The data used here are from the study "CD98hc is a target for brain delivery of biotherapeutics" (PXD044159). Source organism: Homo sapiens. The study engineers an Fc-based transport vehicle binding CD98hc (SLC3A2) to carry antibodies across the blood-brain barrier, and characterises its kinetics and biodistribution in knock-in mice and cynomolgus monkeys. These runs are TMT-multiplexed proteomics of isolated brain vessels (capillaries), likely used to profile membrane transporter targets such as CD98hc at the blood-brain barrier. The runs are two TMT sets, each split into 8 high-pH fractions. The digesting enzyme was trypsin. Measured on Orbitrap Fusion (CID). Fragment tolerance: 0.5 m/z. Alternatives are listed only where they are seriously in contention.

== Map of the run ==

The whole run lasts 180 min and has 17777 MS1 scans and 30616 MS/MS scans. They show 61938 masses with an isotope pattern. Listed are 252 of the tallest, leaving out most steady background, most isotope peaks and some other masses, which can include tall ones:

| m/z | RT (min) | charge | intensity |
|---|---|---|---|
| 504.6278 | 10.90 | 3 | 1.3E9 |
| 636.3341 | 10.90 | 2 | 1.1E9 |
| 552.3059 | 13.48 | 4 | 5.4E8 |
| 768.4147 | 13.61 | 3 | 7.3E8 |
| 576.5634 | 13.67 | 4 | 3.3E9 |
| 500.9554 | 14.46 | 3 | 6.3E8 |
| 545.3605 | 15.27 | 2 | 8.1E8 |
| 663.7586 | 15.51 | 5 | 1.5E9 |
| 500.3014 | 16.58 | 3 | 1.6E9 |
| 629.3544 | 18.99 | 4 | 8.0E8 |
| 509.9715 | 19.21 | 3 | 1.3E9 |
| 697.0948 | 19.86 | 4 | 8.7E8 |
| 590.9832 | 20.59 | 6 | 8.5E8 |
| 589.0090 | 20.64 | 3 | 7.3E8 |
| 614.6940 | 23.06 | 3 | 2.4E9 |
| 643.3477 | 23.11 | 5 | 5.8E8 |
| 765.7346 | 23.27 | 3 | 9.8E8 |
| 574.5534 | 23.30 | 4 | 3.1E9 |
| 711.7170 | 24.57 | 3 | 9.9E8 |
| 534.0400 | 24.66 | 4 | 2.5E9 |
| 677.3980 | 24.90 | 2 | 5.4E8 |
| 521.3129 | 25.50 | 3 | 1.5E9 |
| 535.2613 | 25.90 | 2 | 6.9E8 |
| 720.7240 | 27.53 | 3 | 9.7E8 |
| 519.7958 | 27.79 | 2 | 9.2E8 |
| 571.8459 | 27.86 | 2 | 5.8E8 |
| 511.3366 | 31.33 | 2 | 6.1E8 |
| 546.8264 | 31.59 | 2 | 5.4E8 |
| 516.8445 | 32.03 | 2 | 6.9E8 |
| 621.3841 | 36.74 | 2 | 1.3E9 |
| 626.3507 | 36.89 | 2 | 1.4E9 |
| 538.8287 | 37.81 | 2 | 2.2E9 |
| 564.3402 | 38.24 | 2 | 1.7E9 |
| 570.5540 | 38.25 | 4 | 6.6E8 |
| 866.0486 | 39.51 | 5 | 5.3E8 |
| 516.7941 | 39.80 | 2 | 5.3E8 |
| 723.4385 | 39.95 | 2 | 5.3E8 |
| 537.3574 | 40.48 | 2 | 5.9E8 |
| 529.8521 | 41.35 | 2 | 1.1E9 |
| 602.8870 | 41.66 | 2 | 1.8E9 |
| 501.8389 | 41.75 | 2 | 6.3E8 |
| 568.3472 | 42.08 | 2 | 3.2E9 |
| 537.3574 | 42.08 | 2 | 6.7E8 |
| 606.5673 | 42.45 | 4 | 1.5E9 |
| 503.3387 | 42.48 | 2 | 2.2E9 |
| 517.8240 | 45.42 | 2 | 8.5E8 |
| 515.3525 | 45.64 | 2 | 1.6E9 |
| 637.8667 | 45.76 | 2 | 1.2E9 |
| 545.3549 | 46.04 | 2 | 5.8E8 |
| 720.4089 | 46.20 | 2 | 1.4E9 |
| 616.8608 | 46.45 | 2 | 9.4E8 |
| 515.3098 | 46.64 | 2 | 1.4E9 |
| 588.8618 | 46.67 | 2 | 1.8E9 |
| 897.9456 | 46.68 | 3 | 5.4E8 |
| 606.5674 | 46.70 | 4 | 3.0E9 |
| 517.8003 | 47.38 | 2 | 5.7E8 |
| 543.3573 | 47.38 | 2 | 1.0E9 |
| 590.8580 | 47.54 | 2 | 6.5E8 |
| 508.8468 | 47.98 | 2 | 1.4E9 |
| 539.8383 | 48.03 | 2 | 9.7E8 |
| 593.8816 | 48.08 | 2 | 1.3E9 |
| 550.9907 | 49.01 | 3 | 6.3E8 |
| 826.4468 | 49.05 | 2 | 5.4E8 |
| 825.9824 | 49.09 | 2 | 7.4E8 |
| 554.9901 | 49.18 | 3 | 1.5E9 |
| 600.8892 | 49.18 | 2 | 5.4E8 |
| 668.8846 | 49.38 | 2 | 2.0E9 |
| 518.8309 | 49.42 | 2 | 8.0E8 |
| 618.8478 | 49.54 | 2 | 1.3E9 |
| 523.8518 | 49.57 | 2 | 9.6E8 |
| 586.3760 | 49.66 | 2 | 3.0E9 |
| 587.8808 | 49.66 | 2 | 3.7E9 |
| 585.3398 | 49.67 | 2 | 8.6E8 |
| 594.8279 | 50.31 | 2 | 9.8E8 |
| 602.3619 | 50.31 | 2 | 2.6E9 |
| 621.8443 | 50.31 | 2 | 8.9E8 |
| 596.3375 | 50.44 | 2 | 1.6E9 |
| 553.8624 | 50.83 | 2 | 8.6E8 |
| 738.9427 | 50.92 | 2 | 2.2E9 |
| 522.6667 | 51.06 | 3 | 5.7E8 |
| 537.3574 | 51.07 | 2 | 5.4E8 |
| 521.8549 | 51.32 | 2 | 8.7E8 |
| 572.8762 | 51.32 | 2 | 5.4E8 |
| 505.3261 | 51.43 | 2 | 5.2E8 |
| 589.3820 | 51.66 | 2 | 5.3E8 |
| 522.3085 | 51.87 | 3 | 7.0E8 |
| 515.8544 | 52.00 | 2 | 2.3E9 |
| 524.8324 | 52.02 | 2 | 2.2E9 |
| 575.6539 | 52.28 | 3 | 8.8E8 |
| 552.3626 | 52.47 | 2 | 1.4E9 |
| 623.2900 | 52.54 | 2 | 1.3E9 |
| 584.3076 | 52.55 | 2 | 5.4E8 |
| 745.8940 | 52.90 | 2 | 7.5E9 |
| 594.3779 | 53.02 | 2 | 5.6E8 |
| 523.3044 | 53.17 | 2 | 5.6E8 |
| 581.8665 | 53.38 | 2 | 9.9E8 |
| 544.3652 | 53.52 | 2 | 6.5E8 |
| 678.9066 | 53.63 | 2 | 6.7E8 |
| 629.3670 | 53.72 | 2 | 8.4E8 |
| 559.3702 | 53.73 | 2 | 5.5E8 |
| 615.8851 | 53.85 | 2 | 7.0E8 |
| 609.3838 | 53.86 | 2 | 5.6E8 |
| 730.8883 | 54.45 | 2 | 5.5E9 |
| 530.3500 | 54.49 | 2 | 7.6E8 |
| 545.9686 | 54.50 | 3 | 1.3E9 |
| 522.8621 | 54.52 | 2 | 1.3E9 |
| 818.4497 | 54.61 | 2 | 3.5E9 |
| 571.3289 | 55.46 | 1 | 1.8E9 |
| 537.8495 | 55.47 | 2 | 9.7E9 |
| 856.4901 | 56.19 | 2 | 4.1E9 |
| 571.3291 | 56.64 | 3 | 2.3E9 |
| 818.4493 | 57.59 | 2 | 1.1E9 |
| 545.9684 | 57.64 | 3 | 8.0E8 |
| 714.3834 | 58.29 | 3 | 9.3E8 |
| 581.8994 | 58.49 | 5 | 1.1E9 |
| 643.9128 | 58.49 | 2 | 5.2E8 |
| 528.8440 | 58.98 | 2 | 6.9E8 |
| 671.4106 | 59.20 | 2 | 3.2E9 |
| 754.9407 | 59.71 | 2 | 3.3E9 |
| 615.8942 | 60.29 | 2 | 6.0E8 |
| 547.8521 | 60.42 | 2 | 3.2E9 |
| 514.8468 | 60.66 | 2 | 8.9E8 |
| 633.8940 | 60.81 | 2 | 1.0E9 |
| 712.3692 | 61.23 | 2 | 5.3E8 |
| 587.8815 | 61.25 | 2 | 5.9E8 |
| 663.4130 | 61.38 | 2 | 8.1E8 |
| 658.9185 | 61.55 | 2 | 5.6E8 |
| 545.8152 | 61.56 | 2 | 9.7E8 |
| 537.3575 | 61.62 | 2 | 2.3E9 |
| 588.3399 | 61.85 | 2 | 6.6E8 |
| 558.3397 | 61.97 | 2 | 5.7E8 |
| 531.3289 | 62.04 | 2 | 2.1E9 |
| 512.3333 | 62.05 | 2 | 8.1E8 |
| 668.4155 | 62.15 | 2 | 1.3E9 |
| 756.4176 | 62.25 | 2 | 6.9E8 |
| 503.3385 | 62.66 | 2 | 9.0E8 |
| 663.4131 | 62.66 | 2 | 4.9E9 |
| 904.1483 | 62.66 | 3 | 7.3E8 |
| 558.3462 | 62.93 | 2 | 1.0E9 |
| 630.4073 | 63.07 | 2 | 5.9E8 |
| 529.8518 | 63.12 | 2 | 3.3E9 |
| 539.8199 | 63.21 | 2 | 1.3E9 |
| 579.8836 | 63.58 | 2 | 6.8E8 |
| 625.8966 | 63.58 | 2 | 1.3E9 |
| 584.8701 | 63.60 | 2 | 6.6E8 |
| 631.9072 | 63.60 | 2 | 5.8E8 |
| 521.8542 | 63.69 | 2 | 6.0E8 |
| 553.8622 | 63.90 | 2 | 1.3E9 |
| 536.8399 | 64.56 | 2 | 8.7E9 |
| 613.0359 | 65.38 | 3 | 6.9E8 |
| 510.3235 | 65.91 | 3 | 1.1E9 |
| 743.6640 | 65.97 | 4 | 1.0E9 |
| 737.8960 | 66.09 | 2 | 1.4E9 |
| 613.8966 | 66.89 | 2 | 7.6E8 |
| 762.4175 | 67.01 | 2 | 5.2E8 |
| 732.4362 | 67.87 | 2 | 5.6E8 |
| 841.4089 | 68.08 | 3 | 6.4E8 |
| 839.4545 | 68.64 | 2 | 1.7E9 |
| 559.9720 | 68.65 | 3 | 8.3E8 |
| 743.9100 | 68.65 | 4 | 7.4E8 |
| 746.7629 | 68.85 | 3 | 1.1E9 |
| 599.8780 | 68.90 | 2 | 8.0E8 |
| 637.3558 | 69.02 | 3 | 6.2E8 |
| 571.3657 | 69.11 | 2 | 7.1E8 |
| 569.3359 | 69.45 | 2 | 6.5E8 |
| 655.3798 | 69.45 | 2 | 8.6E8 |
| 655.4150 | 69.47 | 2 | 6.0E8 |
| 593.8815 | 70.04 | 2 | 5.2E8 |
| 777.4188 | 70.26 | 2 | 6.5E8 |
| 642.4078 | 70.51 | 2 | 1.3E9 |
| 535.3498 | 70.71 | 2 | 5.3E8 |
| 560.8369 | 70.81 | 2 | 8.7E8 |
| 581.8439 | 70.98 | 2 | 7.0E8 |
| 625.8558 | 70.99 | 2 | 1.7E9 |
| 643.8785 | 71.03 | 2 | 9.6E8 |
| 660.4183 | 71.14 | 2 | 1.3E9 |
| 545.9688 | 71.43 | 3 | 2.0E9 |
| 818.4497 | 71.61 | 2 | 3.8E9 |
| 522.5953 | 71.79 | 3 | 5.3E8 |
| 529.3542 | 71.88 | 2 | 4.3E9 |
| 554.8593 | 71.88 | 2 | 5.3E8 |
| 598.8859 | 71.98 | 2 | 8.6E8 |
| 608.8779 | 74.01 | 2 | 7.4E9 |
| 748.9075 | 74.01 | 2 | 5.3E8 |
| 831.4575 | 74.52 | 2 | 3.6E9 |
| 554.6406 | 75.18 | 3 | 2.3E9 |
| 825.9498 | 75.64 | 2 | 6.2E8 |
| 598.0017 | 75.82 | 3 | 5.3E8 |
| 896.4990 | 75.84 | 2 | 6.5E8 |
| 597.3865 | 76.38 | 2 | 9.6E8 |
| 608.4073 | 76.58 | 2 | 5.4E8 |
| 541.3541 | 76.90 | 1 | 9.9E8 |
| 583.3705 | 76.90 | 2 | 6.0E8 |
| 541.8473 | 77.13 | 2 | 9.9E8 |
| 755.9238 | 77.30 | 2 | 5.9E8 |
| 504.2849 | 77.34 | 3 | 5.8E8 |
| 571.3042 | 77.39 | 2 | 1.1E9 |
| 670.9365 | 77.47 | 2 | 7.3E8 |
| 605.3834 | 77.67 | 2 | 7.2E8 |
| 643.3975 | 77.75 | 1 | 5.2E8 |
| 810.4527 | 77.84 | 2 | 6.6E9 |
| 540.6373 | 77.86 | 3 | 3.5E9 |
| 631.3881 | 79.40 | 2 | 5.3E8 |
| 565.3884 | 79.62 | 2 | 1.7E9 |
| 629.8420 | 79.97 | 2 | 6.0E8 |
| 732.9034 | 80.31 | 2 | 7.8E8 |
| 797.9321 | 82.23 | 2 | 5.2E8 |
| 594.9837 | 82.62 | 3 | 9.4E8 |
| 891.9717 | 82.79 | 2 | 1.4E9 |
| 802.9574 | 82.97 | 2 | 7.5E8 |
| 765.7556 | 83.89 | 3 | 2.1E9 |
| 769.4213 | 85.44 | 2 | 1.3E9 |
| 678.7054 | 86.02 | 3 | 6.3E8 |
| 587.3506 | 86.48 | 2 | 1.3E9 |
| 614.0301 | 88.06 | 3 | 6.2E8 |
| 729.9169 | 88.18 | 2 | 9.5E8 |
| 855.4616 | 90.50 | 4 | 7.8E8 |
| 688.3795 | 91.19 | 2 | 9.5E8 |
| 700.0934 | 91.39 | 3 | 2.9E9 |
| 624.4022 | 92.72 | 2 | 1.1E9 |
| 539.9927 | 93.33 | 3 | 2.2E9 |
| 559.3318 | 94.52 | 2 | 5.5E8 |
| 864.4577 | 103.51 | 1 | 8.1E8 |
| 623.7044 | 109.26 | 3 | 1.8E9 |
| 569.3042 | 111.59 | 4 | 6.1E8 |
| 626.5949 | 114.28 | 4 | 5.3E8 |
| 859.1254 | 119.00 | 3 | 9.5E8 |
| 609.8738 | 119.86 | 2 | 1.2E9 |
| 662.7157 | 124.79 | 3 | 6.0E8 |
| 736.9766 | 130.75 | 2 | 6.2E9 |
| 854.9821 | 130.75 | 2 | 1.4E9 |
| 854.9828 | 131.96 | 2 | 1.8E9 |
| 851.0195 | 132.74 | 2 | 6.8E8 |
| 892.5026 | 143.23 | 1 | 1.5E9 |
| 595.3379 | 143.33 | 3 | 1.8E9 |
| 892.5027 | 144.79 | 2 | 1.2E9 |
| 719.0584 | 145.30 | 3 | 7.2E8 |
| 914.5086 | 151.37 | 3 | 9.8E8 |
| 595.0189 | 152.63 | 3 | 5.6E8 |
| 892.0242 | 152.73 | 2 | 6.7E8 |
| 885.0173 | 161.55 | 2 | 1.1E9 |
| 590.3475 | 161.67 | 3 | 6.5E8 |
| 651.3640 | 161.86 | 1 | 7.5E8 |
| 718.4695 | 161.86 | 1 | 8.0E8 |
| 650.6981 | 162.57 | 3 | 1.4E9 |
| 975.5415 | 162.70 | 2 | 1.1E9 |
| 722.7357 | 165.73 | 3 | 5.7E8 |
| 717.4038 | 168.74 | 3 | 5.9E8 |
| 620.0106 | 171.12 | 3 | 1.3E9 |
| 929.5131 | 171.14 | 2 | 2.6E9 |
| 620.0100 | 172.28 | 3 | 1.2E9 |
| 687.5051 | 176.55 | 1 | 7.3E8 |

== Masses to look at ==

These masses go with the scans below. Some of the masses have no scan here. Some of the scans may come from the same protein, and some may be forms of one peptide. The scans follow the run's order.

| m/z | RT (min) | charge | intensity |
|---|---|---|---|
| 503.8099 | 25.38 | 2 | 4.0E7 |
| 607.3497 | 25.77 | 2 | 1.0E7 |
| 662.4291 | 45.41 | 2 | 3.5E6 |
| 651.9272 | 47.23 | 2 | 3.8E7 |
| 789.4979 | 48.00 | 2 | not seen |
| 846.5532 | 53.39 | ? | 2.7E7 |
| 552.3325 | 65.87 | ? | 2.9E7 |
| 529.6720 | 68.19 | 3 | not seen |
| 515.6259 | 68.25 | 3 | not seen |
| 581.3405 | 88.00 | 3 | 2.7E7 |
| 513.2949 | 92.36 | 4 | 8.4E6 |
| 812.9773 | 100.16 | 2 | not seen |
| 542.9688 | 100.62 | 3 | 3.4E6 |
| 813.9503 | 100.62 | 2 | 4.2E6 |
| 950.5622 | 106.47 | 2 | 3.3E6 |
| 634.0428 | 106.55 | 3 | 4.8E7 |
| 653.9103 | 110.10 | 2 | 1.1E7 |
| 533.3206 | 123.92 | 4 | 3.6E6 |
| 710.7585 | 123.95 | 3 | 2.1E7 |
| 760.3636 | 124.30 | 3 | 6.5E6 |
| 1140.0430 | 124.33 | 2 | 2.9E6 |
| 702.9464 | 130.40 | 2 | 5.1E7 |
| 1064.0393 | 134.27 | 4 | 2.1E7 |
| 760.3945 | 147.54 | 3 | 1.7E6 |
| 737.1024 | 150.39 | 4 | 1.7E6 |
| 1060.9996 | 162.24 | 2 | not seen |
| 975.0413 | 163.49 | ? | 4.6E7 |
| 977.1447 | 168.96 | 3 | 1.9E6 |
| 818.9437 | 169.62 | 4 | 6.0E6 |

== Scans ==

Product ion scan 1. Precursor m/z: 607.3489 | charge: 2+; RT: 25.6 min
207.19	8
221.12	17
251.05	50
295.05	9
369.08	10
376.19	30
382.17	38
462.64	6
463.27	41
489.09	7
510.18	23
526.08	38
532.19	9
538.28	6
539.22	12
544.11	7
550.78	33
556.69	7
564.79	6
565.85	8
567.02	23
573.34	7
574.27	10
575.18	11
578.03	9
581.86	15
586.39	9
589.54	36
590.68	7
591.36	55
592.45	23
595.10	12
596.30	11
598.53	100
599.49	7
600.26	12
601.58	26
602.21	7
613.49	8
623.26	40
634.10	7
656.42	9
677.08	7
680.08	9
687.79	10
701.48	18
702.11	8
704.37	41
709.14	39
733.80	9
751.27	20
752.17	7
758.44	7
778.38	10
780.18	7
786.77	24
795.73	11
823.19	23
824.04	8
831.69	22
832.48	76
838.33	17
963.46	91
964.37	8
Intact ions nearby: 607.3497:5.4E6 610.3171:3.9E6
Shortlist:
1. LHMQLQSK(tmt) - almost certain
Peak identities: b2 = 251.05 | y1 = 376.19 | b3 = 382.17 | y2 = 463.27 | b4 = 510.18 | y7++ = 550.78 | y3-H2O = 573.34 | y3-NH3 = 574.27 | y3 = 591.36 | y3 13C = 592.45 | prec-H2O++ = 598.53 | b5 = 623.26 | y4 = 704.37 | b6 = 751.27 | b6 13C = 752.17 | y5 = 832.48 | b7 = 838.33 | y6 = 963.46 | y6 13C = 964.37

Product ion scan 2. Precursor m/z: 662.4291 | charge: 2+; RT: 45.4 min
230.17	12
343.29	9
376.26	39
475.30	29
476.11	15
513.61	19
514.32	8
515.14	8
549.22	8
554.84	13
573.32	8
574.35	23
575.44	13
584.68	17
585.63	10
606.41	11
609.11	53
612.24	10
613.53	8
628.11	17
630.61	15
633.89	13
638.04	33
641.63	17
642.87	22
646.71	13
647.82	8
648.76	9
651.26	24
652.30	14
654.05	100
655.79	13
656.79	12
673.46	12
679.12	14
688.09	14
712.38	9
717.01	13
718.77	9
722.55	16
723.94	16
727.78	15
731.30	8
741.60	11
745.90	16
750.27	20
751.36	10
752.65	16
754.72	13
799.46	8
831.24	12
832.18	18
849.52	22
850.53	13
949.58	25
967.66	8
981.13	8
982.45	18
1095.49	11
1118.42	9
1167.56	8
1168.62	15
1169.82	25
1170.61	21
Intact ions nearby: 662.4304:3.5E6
Shortlist:
1. (tmt)-LNGHVVVK(tmt) - almost certain
Peak identities: b1 = 343.29 | y1 = 376.26 | y2 = 475.30 | b3 = 514.32 | y3 = 574.35 | b4 = 651.26 | y4 = 673.46 | b6 = 849.52

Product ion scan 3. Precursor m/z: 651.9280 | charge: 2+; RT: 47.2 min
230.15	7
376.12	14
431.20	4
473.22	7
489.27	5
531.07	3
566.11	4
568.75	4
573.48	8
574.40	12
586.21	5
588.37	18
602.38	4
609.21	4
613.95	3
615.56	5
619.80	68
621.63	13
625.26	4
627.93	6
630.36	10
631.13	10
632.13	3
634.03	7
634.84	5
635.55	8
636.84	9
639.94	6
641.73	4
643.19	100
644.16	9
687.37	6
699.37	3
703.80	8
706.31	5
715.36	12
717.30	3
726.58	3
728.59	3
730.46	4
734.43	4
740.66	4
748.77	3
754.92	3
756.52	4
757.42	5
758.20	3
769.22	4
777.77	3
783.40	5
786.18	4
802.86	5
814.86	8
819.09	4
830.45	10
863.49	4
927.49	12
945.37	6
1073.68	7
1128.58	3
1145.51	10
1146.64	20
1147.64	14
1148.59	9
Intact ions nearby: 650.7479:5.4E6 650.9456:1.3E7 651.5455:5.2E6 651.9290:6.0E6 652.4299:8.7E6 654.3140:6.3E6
Shortlist:
1. (tmt)-SRIEVLK(tmt) - highly likely
Peak identities: y1 = 376.12 | b2 = 473.22 | y2 = 489.27 | y3 = 588.37 | prec-H2O++ = 643.19 | a4 = 687.37 | y4-H2O = 699.37 | b4 = 715.36 | y4 = 717.30 | y5 = 830.45 | b6 = 927.49

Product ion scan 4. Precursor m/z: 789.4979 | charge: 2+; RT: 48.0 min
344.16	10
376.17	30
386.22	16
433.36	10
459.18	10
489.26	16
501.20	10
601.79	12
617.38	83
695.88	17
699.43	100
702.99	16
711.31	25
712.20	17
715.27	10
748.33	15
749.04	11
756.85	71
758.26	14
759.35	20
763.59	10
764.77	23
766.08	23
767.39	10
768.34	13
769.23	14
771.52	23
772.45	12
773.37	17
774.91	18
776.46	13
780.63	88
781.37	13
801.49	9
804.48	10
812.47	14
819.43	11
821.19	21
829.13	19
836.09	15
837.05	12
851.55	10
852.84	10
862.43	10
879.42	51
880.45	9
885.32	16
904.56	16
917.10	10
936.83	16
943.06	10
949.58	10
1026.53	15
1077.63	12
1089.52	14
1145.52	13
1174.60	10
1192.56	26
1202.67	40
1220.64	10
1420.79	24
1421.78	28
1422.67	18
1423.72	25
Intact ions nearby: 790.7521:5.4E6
Shortlist:
1. (tmt)-DRQHLPLIK(tmt) - almost certain
Peak identities: y1 = 376.17 | y2 = 489.26 | b2 = 501.20 | y8++ = 617.38 | y4 = 699.43 | b4-H2O = 748.33 | prec-H2O++ = 780.63 | y5 = 812.47 | b5-NH3 = 862.43 | b5 = 879.42 | b5 13C = 880.45 | y6 = 949.58 | y7 = 1077.63 | b7 = 1089.52 | b8 = 1202.67

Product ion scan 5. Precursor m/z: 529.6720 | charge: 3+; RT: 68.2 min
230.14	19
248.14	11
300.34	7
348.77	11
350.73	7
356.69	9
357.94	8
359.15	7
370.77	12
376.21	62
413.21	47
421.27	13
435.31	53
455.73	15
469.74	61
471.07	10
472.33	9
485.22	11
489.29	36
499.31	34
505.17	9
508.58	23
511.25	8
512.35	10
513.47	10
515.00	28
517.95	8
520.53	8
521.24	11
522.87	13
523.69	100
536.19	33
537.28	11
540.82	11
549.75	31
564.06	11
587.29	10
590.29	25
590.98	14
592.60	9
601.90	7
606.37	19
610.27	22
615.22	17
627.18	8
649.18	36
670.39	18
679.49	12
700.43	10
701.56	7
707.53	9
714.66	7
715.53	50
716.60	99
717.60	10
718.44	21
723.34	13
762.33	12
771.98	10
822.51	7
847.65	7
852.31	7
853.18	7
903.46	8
Shortlist:
1. (tmt)-RQLLEQTLK(tmt) - almost certain
Peak identities: y4-H2O++ = 350.73 | b4++ = 370.77 | y1 = 376.21 | b5++ = 435.31 | y2 = 489.29 | b6++ = 499.31 | prec-H2O+++ = 523.69 | b7++ = 549.75 | y3 = 590.29 | b8++ = 606.37 | b3-NH3 = 610.27 | b3 = 627.18 | y4 = 718.44 | y5 = 847.65

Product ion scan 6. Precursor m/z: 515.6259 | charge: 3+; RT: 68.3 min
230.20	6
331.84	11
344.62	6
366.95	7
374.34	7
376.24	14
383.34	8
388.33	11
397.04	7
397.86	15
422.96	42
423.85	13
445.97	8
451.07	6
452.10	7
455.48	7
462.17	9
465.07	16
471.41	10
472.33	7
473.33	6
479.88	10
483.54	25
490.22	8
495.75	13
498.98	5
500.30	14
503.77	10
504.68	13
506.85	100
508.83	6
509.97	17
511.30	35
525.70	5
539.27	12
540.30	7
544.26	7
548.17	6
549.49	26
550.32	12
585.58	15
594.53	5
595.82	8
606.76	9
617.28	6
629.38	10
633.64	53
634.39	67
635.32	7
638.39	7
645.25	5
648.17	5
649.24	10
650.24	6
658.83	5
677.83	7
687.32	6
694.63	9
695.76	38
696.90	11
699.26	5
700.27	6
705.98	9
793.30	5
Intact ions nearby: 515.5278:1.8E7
Shortlist:
1. (tmt)-RFEIAC(cam)YK(tmt) - about even
Peak identities: b3++ = 331.84 | y1 = 376.24 | b4++ = 388.33 | b6++ = 503.77 | y6++ = 506.85 | prec-H2O+++ = 509.97 | y2 = 539.27 | b7++ = 585.58 | a3 = 634.39 | y3 = 699.26

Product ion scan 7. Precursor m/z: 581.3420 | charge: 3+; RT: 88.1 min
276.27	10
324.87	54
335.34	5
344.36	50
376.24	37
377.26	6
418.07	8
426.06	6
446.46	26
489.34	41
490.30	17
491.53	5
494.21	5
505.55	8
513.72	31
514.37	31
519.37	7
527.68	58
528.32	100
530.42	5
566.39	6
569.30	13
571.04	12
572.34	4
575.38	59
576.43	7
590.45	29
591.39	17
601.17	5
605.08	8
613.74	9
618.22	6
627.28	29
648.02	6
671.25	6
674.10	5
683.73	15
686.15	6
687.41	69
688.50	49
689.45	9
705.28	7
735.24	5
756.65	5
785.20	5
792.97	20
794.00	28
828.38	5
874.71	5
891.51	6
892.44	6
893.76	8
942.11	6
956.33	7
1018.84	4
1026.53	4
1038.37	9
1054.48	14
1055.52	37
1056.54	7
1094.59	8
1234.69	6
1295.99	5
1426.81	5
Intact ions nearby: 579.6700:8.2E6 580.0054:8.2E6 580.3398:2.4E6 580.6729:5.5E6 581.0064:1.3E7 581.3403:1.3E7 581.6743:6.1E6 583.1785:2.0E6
Shortlist:
1. (tmt)-RFDVSGYPTLK(tmt) picked at isotope +1 - highly likely
2. (tmt)-M(ox)LPVFFGESIK(tmt) - less likely
More than one peptide fits the precursor and some of the fragments.
Peak identities, assuming the first: b3++ = 324.87 | y4++ = 344.36 | y1 = 376.24 | y1 13C = 377.26 | b5++ = 418.07 | b6++ = 446.46 | y2 = 489.34 | y2 13C = 490.30 | b7++ = 527.68 | y3-H2O = 572.34 | y3 = 590.45 | y9++ = 605.08 | b9++ = 627.28 | b10++ = 683.73 | y4 = 687.41 | b6 = 891.51 | b7 = 1054.48 | b9-H2O = 1234.69

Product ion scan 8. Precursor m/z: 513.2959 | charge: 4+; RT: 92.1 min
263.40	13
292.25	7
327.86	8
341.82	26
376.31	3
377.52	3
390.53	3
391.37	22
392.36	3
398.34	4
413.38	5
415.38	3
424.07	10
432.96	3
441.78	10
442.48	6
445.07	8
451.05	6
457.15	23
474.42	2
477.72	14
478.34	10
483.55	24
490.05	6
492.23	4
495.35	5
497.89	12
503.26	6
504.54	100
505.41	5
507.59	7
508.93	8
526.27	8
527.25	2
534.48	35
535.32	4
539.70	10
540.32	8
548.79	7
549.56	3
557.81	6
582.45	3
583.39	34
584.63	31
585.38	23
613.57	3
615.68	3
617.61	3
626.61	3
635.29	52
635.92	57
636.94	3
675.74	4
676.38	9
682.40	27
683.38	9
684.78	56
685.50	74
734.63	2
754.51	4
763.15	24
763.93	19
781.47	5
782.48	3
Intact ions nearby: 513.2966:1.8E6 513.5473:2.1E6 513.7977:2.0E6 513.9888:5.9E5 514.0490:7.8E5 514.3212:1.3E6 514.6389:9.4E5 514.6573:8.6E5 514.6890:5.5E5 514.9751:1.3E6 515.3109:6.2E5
Shortlist:
1. (tmt)-PAQGVVTTLENVSPPRR - almost certain
Peak identities: y4++ = 263.40 | b2 = 398.34 | y11+++ = 424.07 | y12+++ = 457.15 | y8++ = 477.72 | b8-H2O++ = 483.55 | b3 = 526.27 | b3 13C = 527.25 | y9++ = 534.48 | b4 = 583.39 | y11++ = 635.29 | b5 = 682.40 | b5 13C = 683.38 | y12++ = 684.78 | y14++ = 763.15 | b6 = 781.47 | b6 13C = 782.48

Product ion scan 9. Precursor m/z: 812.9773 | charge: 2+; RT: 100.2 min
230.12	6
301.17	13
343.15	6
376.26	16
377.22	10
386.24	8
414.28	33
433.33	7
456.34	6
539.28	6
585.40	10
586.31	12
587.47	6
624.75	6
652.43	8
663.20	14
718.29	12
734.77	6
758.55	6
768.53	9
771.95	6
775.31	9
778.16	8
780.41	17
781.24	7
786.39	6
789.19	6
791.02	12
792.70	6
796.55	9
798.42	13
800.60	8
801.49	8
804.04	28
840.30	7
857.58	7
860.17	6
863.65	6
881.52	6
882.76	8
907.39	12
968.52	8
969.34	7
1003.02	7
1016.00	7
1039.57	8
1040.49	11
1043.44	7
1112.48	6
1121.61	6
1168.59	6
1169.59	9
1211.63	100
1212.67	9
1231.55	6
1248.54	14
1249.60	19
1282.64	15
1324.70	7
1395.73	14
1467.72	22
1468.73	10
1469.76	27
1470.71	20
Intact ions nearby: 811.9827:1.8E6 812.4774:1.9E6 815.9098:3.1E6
Shortlist:
1. (tmt)-AIPAGAFTQYK(tmt) - highly likely
Peak identities: b1 = 301.17 | y1 = 376.26 | a2 = 386.24 | b2 = 414.28 | y2 = 539.28 | y10++ = 663.20 | y4 = 768.53 | prec-H2O++ = 804.04 | b7 = 857.58 | y6-H2O = 968.52 | y7 = 1043.44 | y9 = 1211.63 | y9 13C = 1212.67 | b10-H2O = 1231.55 | b10 = 1249.60 | y10 = 1324.70

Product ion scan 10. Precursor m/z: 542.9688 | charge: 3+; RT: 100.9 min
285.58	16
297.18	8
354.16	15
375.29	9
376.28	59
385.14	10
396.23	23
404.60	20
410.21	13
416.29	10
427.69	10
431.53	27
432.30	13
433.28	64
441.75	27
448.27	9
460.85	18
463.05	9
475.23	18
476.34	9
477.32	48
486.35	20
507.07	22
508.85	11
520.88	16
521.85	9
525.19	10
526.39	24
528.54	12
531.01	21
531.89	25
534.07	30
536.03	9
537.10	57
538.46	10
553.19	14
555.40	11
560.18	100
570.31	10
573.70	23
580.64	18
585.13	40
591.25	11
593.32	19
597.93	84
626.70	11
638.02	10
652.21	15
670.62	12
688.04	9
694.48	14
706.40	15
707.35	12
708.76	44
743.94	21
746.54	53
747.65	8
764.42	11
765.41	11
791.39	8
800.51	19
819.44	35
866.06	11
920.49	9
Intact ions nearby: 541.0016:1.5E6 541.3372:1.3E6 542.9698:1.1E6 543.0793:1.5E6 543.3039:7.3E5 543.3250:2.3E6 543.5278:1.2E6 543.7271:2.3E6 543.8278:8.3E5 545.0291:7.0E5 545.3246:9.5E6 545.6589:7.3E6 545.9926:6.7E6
Shortlist:
1. (tmt)-SLEFITNC(cam)GK(tmt) - almost certain
Peak identities: y3++ = 297.18 | y1 = 376.28 | b5++ = 410.21 | y2 = 433.28 | b6++ = 460.85 | prec-H2O+++ = 537.10 | y3 = 593.32 | b8++ = 597.93 | b4 = 706.40 | b5 = 819.44 | b6 = 920.49

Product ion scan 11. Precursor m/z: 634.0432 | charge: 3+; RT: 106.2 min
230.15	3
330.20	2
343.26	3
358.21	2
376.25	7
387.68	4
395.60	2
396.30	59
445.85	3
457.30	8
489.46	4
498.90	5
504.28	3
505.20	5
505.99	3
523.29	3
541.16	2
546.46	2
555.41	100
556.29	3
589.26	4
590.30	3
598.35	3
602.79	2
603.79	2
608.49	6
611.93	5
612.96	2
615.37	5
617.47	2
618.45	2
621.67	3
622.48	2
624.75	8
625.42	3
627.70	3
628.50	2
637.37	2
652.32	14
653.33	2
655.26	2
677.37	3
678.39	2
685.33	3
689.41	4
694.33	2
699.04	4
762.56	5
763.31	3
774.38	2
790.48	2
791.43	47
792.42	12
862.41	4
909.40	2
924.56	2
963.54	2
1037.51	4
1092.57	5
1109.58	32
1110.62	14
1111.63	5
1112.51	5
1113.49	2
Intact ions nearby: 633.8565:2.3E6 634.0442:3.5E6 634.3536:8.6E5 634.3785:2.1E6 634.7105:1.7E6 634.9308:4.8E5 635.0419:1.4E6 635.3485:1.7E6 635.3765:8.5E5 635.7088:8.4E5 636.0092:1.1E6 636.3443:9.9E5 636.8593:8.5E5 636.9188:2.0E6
Shortlist:
1. MK(tmt)PVPDLVPGNFK(tmt) - almost certain
Peak identities: y1-H2O = 358.21 | y1 = 376.25 | y5++ = 396.30 | y6++ = 445.85 | b2 = 489.46 | y2 = 523.29 | b8++ = 555.41 | y9++ = 608.49 | y3 = 637.37 | y4-NH3 = 677.37 | b4 = 685.33 | b11++ = 689.41 | y4 = 694.33 | y5 = 791.43 | y5 13C = 792.42 | b8 = 1109.58 | b8 13C = 1110.62

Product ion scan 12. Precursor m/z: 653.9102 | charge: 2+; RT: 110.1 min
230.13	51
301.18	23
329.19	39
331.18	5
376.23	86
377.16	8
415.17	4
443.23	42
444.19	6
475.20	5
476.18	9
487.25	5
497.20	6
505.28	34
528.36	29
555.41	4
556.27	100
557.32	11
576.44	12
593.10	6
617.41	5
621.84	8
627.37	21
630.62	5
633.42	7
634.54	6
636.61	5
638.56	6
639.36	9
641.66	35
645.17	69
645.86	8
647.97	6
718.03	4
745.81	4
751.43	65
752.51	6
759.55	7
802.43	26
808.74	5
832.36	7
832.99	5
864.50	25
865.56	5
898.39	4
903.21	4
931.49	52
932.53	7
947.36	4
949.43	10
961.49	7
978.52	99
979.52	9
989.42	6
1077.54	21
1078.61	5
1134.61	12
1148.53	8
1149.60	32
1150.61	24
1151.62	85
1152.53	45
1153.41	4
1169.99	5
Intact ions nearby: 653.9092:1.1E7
Shortlist:
1. (tmt)-VNLVFEK(tmt) - highly likely
Peak identities: a1 = 301.18 | b1 = 329.19 | y1 = 376.23 | y1 13C = 377.16 | a2 = 415.17 | b2 = 443.23 | b2 13C = 444.19 | y2-H2O = 487.25 | y2 = 505.28 | a3 = 528.36 | b3 = 556.27 | b3 13C = 557.32 | a4 = 627.37 | prec-H2O++ = 645.17 | y4 = 751.43 | y4 13C = 752.51 | b5 = 802.43 | y5 = 864.50 | y5 13C = 865.56 | b6 = 931.49 | b6 13C = 932.53 | y6-NH3 = 961.49 | y6 = 978.52 | y6 13C = 979.52

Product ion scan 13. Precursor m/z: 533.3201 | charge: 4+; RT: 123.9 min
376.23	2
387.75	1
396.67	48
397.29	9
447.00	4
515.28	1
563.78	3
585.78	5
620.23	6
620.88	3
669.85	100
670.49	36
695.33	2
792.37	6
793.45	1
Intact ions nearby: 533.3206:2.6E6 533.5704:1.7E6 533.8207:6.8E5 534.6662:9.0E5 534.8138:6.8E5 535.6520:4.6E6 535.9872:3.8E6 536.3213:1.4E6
Shortlist:
1. (tmt)-MK(tmt)PVPDLVPGN(deam)FK(tmt) - highly likely
Peak identities: y1 = 376.23 | y5++ = 396.67 | b6++ = 563.78 | b8++ = 669.85 | y4 = 695.33 | y5 = 792.37 | y5 13C = 793.45

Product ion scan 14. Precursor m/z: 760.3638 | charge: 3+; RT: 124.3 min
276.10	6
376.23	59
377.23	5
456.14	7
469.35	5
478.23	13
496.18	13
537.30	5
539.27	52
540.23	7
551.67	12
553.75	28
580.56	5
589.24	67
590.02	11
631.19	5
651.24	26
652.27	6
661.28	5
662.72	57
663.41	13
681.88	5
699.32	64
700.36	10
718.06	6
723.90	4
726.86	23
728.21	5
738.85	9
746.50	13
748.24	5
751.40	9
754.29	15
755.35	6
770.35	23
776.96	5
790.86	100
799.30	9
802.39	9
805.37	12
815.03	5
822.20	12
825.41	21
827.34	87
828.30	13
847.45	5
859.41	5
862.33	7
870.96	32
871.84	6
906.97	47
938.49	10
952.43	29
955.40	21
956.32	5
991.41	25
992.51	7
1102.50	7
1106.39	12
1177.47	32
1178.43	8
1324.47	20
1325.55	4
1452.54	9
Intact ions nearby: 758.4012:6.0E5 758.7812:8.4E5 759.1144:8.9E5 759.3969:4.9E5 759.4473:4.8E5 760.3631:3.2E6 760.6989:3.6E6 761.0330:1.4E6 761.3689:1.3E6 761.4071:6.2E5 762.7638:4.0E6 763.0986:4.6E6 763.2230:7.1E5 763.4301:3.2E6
Shortlist:
1. (tmt)-FC(cam)NPGWDAFQGAC(cam)YK(tmt) - almost certain
Peak identities: y1 = 376.23 | y6++ = 478.23 | b6++ = 496.18 | b2 = 537.30 | y2 = 539.27 | y2 13C = 540.23 | y7++ = 551.67 | b7++ = 553.75 | b8++ = 589.24 | b3 = 651.24 | b3 13C = 652.27 | b9++ = 662.72 | y3 = 699.32 | y3 13C = 700.36 | b10++ = 726.86 | b11-H2O++ = 746.50 | b4 = 748.24 | prec-H2O+++ = 754.29 | y4 = 770.35 | b12++ = 790.86 | b5 = 805.37 | y12++ = 815.03 | y5 = 827.34 | y5 13C = 828.30 | b13++ = 870.96 | y6-NH3 = 938.49 | y6 = 955.40 | y6 13C = 956.32 | b6 = 991.41 | b6 13C = 992.51 | y7 = 1102.50 | b7 = 1106.39 | b8 = 1177.47 | b8 13C = 1178.43 | b9 = 1324.47 | b9 13C = 1325.55 | b10 = 1452.54

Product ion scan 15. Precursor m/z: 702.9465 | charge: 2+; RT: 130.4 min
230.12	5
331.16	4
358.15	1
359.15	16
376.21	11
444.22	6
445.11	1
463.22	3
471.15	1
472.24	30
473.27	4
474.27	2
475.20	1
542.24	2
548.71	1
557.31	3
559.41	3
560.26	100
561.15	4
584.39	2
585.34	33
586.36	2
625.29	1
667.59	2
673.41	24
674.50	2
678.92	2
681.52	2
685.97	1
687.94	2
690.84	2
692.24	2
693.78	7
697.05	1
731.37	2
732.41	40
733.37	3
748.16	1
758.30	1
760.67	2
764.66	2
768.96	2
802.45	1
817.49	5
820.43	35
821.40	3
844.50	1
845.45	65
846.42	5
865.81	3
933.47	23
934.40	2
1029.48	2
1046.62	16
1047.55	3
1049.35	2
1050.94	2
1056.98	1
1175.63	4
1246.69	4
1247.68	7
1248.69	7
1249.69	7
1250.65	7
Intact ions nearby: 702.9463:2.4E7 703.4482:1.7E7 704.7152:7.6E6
Shortlist:
1. (tmt)-EIIFLPSK(tmt) - almost certain
Peak identities: a1 = 331.16 | b1 = 359.15 | y1 = 376.21 | a2 = 444.22 | y2 = 463.22 | b2 = 472.24 | b2 13C = 473.27 | y3-H2O = 542.24 | a3 = 557.31 | y3 = 560.26 | y3 13C = 561.15 | b3 = 585.34 | b3 13C = 586.36 | y4 = 673.41 | y4 13C = 674.50 | b4 = 732.41 | b4 13C = 733.37 | a5 = 817.49 | y5 = 820.43 | y5 13C = 821.40 | b5 = 845.45 | b5 13C = 846.42 | y6 = 933.47 | y6 13C = 934.40 | b7 = 1029.48 | y7 = 1046.62 | y7 13C = 1047.55

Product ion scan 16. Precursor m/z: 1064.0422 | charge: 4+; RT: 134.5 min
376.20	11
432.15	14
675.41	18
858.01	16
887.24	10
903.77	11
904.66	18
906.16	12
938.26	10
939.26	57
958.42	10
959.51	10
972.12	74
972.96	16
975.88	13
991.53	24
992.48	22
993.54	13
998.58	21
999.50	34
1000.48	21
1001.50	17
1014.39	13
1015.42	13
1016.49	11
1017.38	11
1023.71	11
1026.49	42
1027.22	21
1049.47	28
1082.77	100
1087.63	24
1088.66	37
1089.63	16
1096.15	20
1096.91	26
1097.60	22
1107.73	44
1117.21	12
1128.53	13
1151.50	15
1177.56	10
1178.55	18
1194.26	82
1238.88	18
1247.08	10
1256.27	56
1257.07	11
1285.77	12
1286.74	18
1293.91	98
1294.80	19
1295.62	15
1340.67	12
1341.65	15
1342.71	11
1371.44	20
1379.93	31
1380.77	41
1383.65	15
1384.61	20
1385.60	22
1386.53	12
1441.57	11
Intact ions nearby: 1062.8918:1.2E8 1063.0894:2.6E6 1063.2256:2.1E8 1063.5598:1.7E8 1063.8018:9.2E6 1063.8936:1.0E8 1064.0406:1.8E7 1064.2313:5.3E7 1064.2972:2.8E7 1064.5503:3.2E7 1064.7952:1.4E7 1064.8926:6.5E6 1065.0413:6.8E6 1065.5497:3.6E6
Shortlist:
1. (tmt)-AAVYQPQPHPQPPPYGHC(cam)VTDSGVVYSVGMQWLK(tmt) picked at isotope +1 - less likely
Peak identities: y1 = 376.20 | y3 = 675.41 | a7 = 959.51 | y6 = 991.53 | y16++ = 999.50 | b18++ = 1128.53 | y8 or b19++ = 1177.56 | b21++ = 1285.77 | y9 = 1340.67

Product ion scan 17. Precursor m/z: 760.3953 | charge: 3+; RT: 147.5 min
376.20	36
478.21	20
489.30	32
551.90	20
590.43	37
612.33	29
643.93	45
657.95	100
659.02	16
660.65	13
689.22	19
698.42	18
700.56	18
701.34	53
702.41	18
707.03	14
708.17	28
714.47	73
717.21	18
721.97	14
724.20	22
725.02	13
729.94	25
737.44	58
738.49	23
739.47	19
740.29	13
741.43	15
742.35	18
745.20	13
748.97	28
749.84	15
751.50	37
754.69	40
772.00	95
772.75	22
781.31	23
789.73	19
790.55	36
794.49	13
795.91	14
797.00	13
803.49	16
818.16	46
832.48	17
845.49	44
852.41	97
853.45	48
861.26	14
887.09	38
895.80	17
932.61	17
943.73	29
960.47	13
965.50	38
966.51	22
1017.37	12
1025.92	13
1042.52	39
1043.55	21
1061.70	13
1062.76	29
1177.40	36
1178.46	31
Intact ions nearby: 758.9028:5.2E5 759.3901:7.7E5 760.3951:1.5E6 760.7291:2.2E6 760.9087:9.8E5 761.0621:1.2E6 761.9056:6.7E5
Shortlist:
1. (tmt)-WIGDC(cam)VGC(cam)HLDFTLK(tmt) - almost certain
Peak identities: y1 = 376.20 | y2 = 489.30 | y7++ = 551.90 | y3 = 590.43 | b9++ = 657.95 | b4 = 701.34 | b4 13C = 702.41 | b10++ = 714.47 | y4 = 737.44 | y4 13C = 738.49 | prec-H2O+++ = 754.69 | b11++ = 772.00 | y11++ = 789.73 | b12++ = 845.49 | y5 = 852.41 | y5 13C = 853.45 | b5 = 861.26 | b13++ = 895.80 | y14++ = 932.61 | b6 = 960.47 | y6 = 965.50 | y6 13C = 966.51 | b7 = 1017.37 | b8 = 1177.40 | b8 13C = 1178.46

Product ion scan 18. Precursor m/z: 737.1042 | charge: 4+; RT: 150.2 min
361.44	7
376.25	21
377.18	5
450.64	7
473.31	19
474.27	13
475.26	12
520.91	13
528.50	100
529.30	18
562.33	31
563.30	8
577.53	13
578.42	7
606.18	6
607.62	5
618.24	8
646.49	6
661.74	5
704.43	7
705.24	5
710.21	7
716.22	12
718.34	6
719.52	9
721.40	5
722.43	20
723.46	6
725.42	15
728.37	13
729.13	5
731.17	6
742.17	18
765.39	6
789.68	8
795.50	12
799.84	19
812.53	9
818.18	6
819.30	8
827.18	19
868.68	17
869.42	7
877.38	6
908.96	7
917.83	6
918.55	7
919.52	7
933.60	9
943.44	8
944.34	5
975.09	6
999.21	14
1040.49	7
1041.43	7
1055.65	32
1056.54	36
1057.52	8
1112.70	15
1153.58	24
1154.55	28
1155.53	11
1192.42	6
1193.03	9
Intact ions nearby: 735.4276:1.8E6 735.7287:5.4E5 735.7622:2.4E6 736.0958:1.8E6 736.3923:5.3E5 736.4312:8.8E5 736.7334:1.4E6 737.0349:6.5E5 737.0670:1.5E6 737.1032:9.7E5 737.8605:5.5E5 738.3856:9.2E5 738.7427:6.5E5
Shortlist:
1. (tmt)-MPC(cam)PQGC(cam)PESLHELMNLC(cam)WK(tmt) - almost certain
Peak identities: y1 = 376.25 | y1 13C = 377.18 | y2 = 562.33 | y2 13C = 563.30 | b3 = 618.24 | y3-H2O = 704.43 | y3 = 722.43 | y3 13C = 723.46 | b12++ = 812.53 | b14++ = 933.60 | y13++ = 943.44 | b15++ = 999.21 | b16++ = 1055.65 | b17++ = 1112.70 | b18++ = 1193.03

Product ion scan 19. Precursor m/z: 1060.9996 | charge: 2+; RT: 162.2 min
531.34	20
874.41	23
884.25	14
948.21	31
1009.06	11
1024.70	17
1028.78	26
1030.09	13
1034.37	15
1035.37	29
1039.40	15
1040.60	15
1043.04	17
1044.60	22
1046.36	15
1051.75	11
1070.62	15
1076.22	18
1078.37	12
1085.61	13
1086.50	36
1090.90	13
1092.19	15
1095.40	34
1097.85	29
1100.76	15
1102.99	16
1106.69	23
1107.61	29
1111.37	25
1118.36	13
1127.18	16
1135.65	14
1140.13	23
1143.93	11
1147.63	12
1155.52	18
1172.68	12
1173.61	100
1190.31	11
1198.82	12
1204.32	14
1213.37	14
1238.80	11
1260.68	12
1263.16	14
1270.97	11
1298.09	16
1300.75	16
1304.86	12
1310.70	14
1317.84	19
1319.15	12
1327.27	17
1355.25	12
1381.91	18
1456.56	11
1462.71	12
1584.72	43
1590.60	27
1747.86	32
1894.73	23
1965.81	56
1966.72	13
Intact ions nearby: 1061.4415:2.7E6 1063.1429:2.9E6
Shortlist:
1. (tmt)-SVDFGSTYSPWQYFAH - almost certain
Peak identities: b3 = 531.34 | y7 = 948.21 | y8 = 1035.37 | prec-H2O++ = 1051.75 | b8 = 1086.50 | b9-H2O = 1155.52 | b9 = 1173.61 | b11 = 1456.56 | b12 = 1584.72 | y13 = 1590.60 | b13 = 1747.86 | b14 = 1894.73 | b15 = 1965.81 | b15 13C = 1966.72

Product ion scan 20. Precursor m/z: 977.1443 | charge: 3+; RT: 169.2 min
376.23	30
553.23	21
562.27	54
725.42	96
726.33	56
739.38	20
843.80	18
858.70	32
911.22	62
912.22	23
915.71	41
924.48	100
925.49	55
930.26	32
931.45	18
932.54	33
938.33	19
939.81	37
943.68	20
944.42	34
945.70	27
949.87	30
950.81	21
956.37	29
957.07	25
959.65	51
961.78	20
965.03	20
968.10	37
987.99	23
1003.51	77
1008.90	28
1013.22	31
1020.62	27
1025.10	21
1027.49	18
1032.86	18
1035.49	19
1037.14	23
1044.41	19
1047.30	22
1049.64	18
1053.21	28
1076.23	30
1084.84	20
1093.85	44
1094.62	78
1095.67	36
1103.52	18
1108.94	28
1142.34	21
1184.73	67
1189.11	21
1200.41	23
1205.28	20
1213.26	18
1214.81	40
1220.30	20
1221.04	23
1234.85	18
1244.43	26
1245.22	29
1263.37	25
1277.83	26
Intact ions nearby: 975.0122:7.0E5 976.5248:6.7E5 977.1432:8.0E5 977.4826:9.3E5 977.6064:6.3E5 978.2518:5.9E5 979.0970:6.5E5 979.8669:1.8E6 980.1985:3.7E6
Shortlist:
1. (tmt)-LPLWGQPSDQNC(cam)YDDSVYWK(tmt) - highly likely
Peak identities: y1 = 376.23 | b3 = 553.23 | y2 = 562.27 | y3 = 725.42 | y3 13C = 726.33 | b4 = 739.38 | y12++ = 911.22 | b6 = 924.48 | b6 13C = 925.49 | y14++ = 1003.51 | b16-H2O++ = 1044.41 | b18++ = 1184.73 | y17++ = 1189.11 | b19++ = 1277.83

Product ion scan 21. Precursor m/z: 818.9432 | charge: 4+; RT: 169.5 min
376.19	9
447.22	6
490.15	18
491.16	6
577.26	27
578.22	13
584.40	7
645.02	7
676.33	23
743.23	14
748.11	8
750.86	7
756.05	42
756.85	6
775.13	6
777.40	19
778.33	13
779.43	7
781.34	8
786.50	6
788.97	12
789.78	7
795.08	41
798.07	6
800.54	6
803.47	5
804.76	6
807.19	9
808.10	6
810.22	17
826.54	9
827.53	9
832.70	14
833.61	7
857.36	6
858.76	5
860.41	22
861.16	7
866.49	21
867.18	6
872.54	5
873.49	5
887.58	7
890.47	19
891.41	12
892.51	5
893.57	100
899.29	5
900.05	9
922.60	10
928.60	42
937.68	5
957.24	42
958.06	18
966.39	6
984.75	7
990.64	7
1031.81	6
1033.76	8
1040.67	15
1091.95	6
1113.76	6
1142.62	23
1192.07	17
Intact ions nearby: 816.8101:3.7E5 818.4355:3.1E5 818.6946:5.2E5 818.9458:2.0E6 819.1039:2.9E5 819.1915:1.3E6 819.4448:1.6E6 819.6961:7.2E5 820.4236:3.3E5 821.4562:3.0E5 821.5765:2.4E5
Shortlist:
1. (tmt)-VVTPLSPPTNLHLEANPDTGVLTVSWER picked at isotope +1 - about even
2. (tmt)-VVTPLSPPTNLHLEAN(deam)PDTGVLTVSWER - less likely
3. (tmt)-VVTPLSPPTN(deam)LHLEANPDTGVLTVSWER - less likely
Peak identities, assuming the first: y3 = 490.15 | y3 13C = 491.16 | y4 = 577.26 | y4 13C = 578.22 | y5 = 676.33 | y6 = 777.40 | b6 = 826.54 | y7-H2O = 872.54 | y7-NH3 = 873.49 | y7 = 890.47 | y7 13C = 891.41 | b15++ = 900.05 | b16++ = 957.24 | b19++ = 1113.76 | b21++ = 1192.07

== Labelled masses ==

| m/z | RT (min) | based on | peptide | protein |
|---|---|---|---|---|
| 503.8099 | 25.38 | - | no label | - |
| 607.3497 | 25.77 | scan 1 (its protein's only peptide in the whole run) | LHMQLQSK(tmt) | NAPB (rests on one peptide) |
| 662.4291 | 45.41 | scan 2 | (tmt)-LNGHVVVK(tmt) | MLEC |
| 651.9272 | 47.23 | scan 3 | (tmt)-SRIEVLK(tmt) | FGA |
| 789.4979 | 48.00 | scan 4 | (tmt)-DRQHLPLIK(tmt) | FGA |
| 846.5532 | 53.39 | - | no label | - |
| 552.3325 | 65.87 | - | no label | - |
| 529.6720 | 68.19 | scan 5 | (tmt)-RQLLEQTLK(tmt) | CGNL1 |
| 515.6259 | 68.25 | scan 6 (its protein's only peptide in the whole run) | (tmt)-RFEIAC(cam)YK(tmt) (uncertain) | SBDS, if the peptide is right (rests on one peptide) |
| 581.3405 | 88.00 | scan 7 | (tmt)-RFDVSGYPTLK(tmt) picked at isotope +1 | PDIA4 |
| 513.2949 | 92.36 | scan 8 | (tmt)-PAQGVVTTLENVSPPRR | FN1 |
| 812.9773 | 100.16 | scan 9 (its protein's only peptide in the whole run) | (tmt)-AIPAGAFTQYK(tmt) | SLIT3 (rests on one peptide) |
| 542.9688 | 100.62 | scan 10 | (tmt)-SLEFITNC(cam)GK(tmt) | LAMA3 |
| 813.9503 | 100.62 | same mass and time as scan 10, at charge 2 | (tmt)-SLEFITNC(cam)GK(tmt) | LAMA3 |
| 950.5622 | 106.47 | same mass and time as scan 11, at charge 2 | MK(tmt)PVPDLVPGNFK(tmt) | FGA |
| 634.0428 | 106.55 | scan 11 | MK(tmt)PVPDLVPGNFK(tmt) | FGA |
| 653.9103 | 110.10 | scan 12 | (tmt)-VNLVFEK(tmt) | CGNL1 |
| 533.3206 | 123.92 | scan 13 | (tmt)-MK(tmt)PVPDLVPGN(deam)FK(tmt) | FGA |
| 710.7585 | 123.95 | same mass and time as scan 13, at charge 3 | (tmt)-MK(tmt)PVPDLVPGN(deam)FK(tmt) | FGA |
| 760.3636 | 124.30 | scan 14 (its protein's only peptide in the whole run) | (tmt)-FC(cam)NPGWDAFQGAC(cam)YK(tmt) | BCAN (rests on one peptide) |
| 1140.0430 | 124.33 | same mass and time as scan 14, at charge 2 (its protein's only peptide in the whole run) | (tmt)-FC(cam)NPGWDAFQGAC(cam)YK(tmt) | BCAN (rests on one peptide) |
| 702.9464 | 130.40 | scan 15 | (tmt)-EIIFLPSK(tmt) | LAMA3 |
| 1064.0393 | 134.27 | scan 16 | (tmt)-AAVYQPQPHPQPPPYGHC(cam)VTDSGVVYSVGMQWLK(tmt) picked at isotope +1 (only a guess) | FN1, if the peptide is right |
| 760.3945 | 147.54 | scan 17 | (tmt)-WIGDC(cam)VGC(cam)HLDFTLK(tmt) | LARS2 |
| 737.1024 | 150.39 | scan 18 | (tmt)-MPC(cam)PQGC(cam)PESLHELMNLC(cam)WK(tmt) | YES1 |
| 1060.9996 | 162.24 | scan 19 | (tmt)-SVDFGSTYSPWQYFAH | LAMA3 |
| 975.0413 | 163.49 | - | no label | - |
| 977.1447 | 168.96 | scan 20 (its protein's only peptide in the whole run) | (tmt)-LPLWGQPSDQNC(cam)YDDSVYWK(tmt) | RHAG (rests on one peptide) |
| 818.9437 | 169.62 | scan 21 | (tmt)-VVTPLSPPTNLHLEANPDTGVLTVSWER picked at isotope +1 (modification uncertain) | FN1 |

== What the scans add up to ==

- Scans 3, 4, 11 and 13: 3 peptides of Fibrinogen alpha chain (FGA, P02671). These scans cover residues 136-142 and 217-238 of its 866 residues.
- Scans 5 and 12: 2 peptides of Cingulin-like protein 1 (CGNL1, Q0VF96). These scans cover residues 578-584 and 1035-1043 of its 1302 residues.
- Scans 8 and 21: 2 peptides of Fibronectin (FN1, P02751). These scans cover residues 1170-1197 and 1894-1910 of its 2477 residues. Scan 16 may belong here too.
- Scans 10, 15 and 19: 3 peptides of Laminin subunit alpha-3 (LAMA3, Q16787). These scans cover residues 174-189, 816-823 and 1225-1234 of its 3333 residues.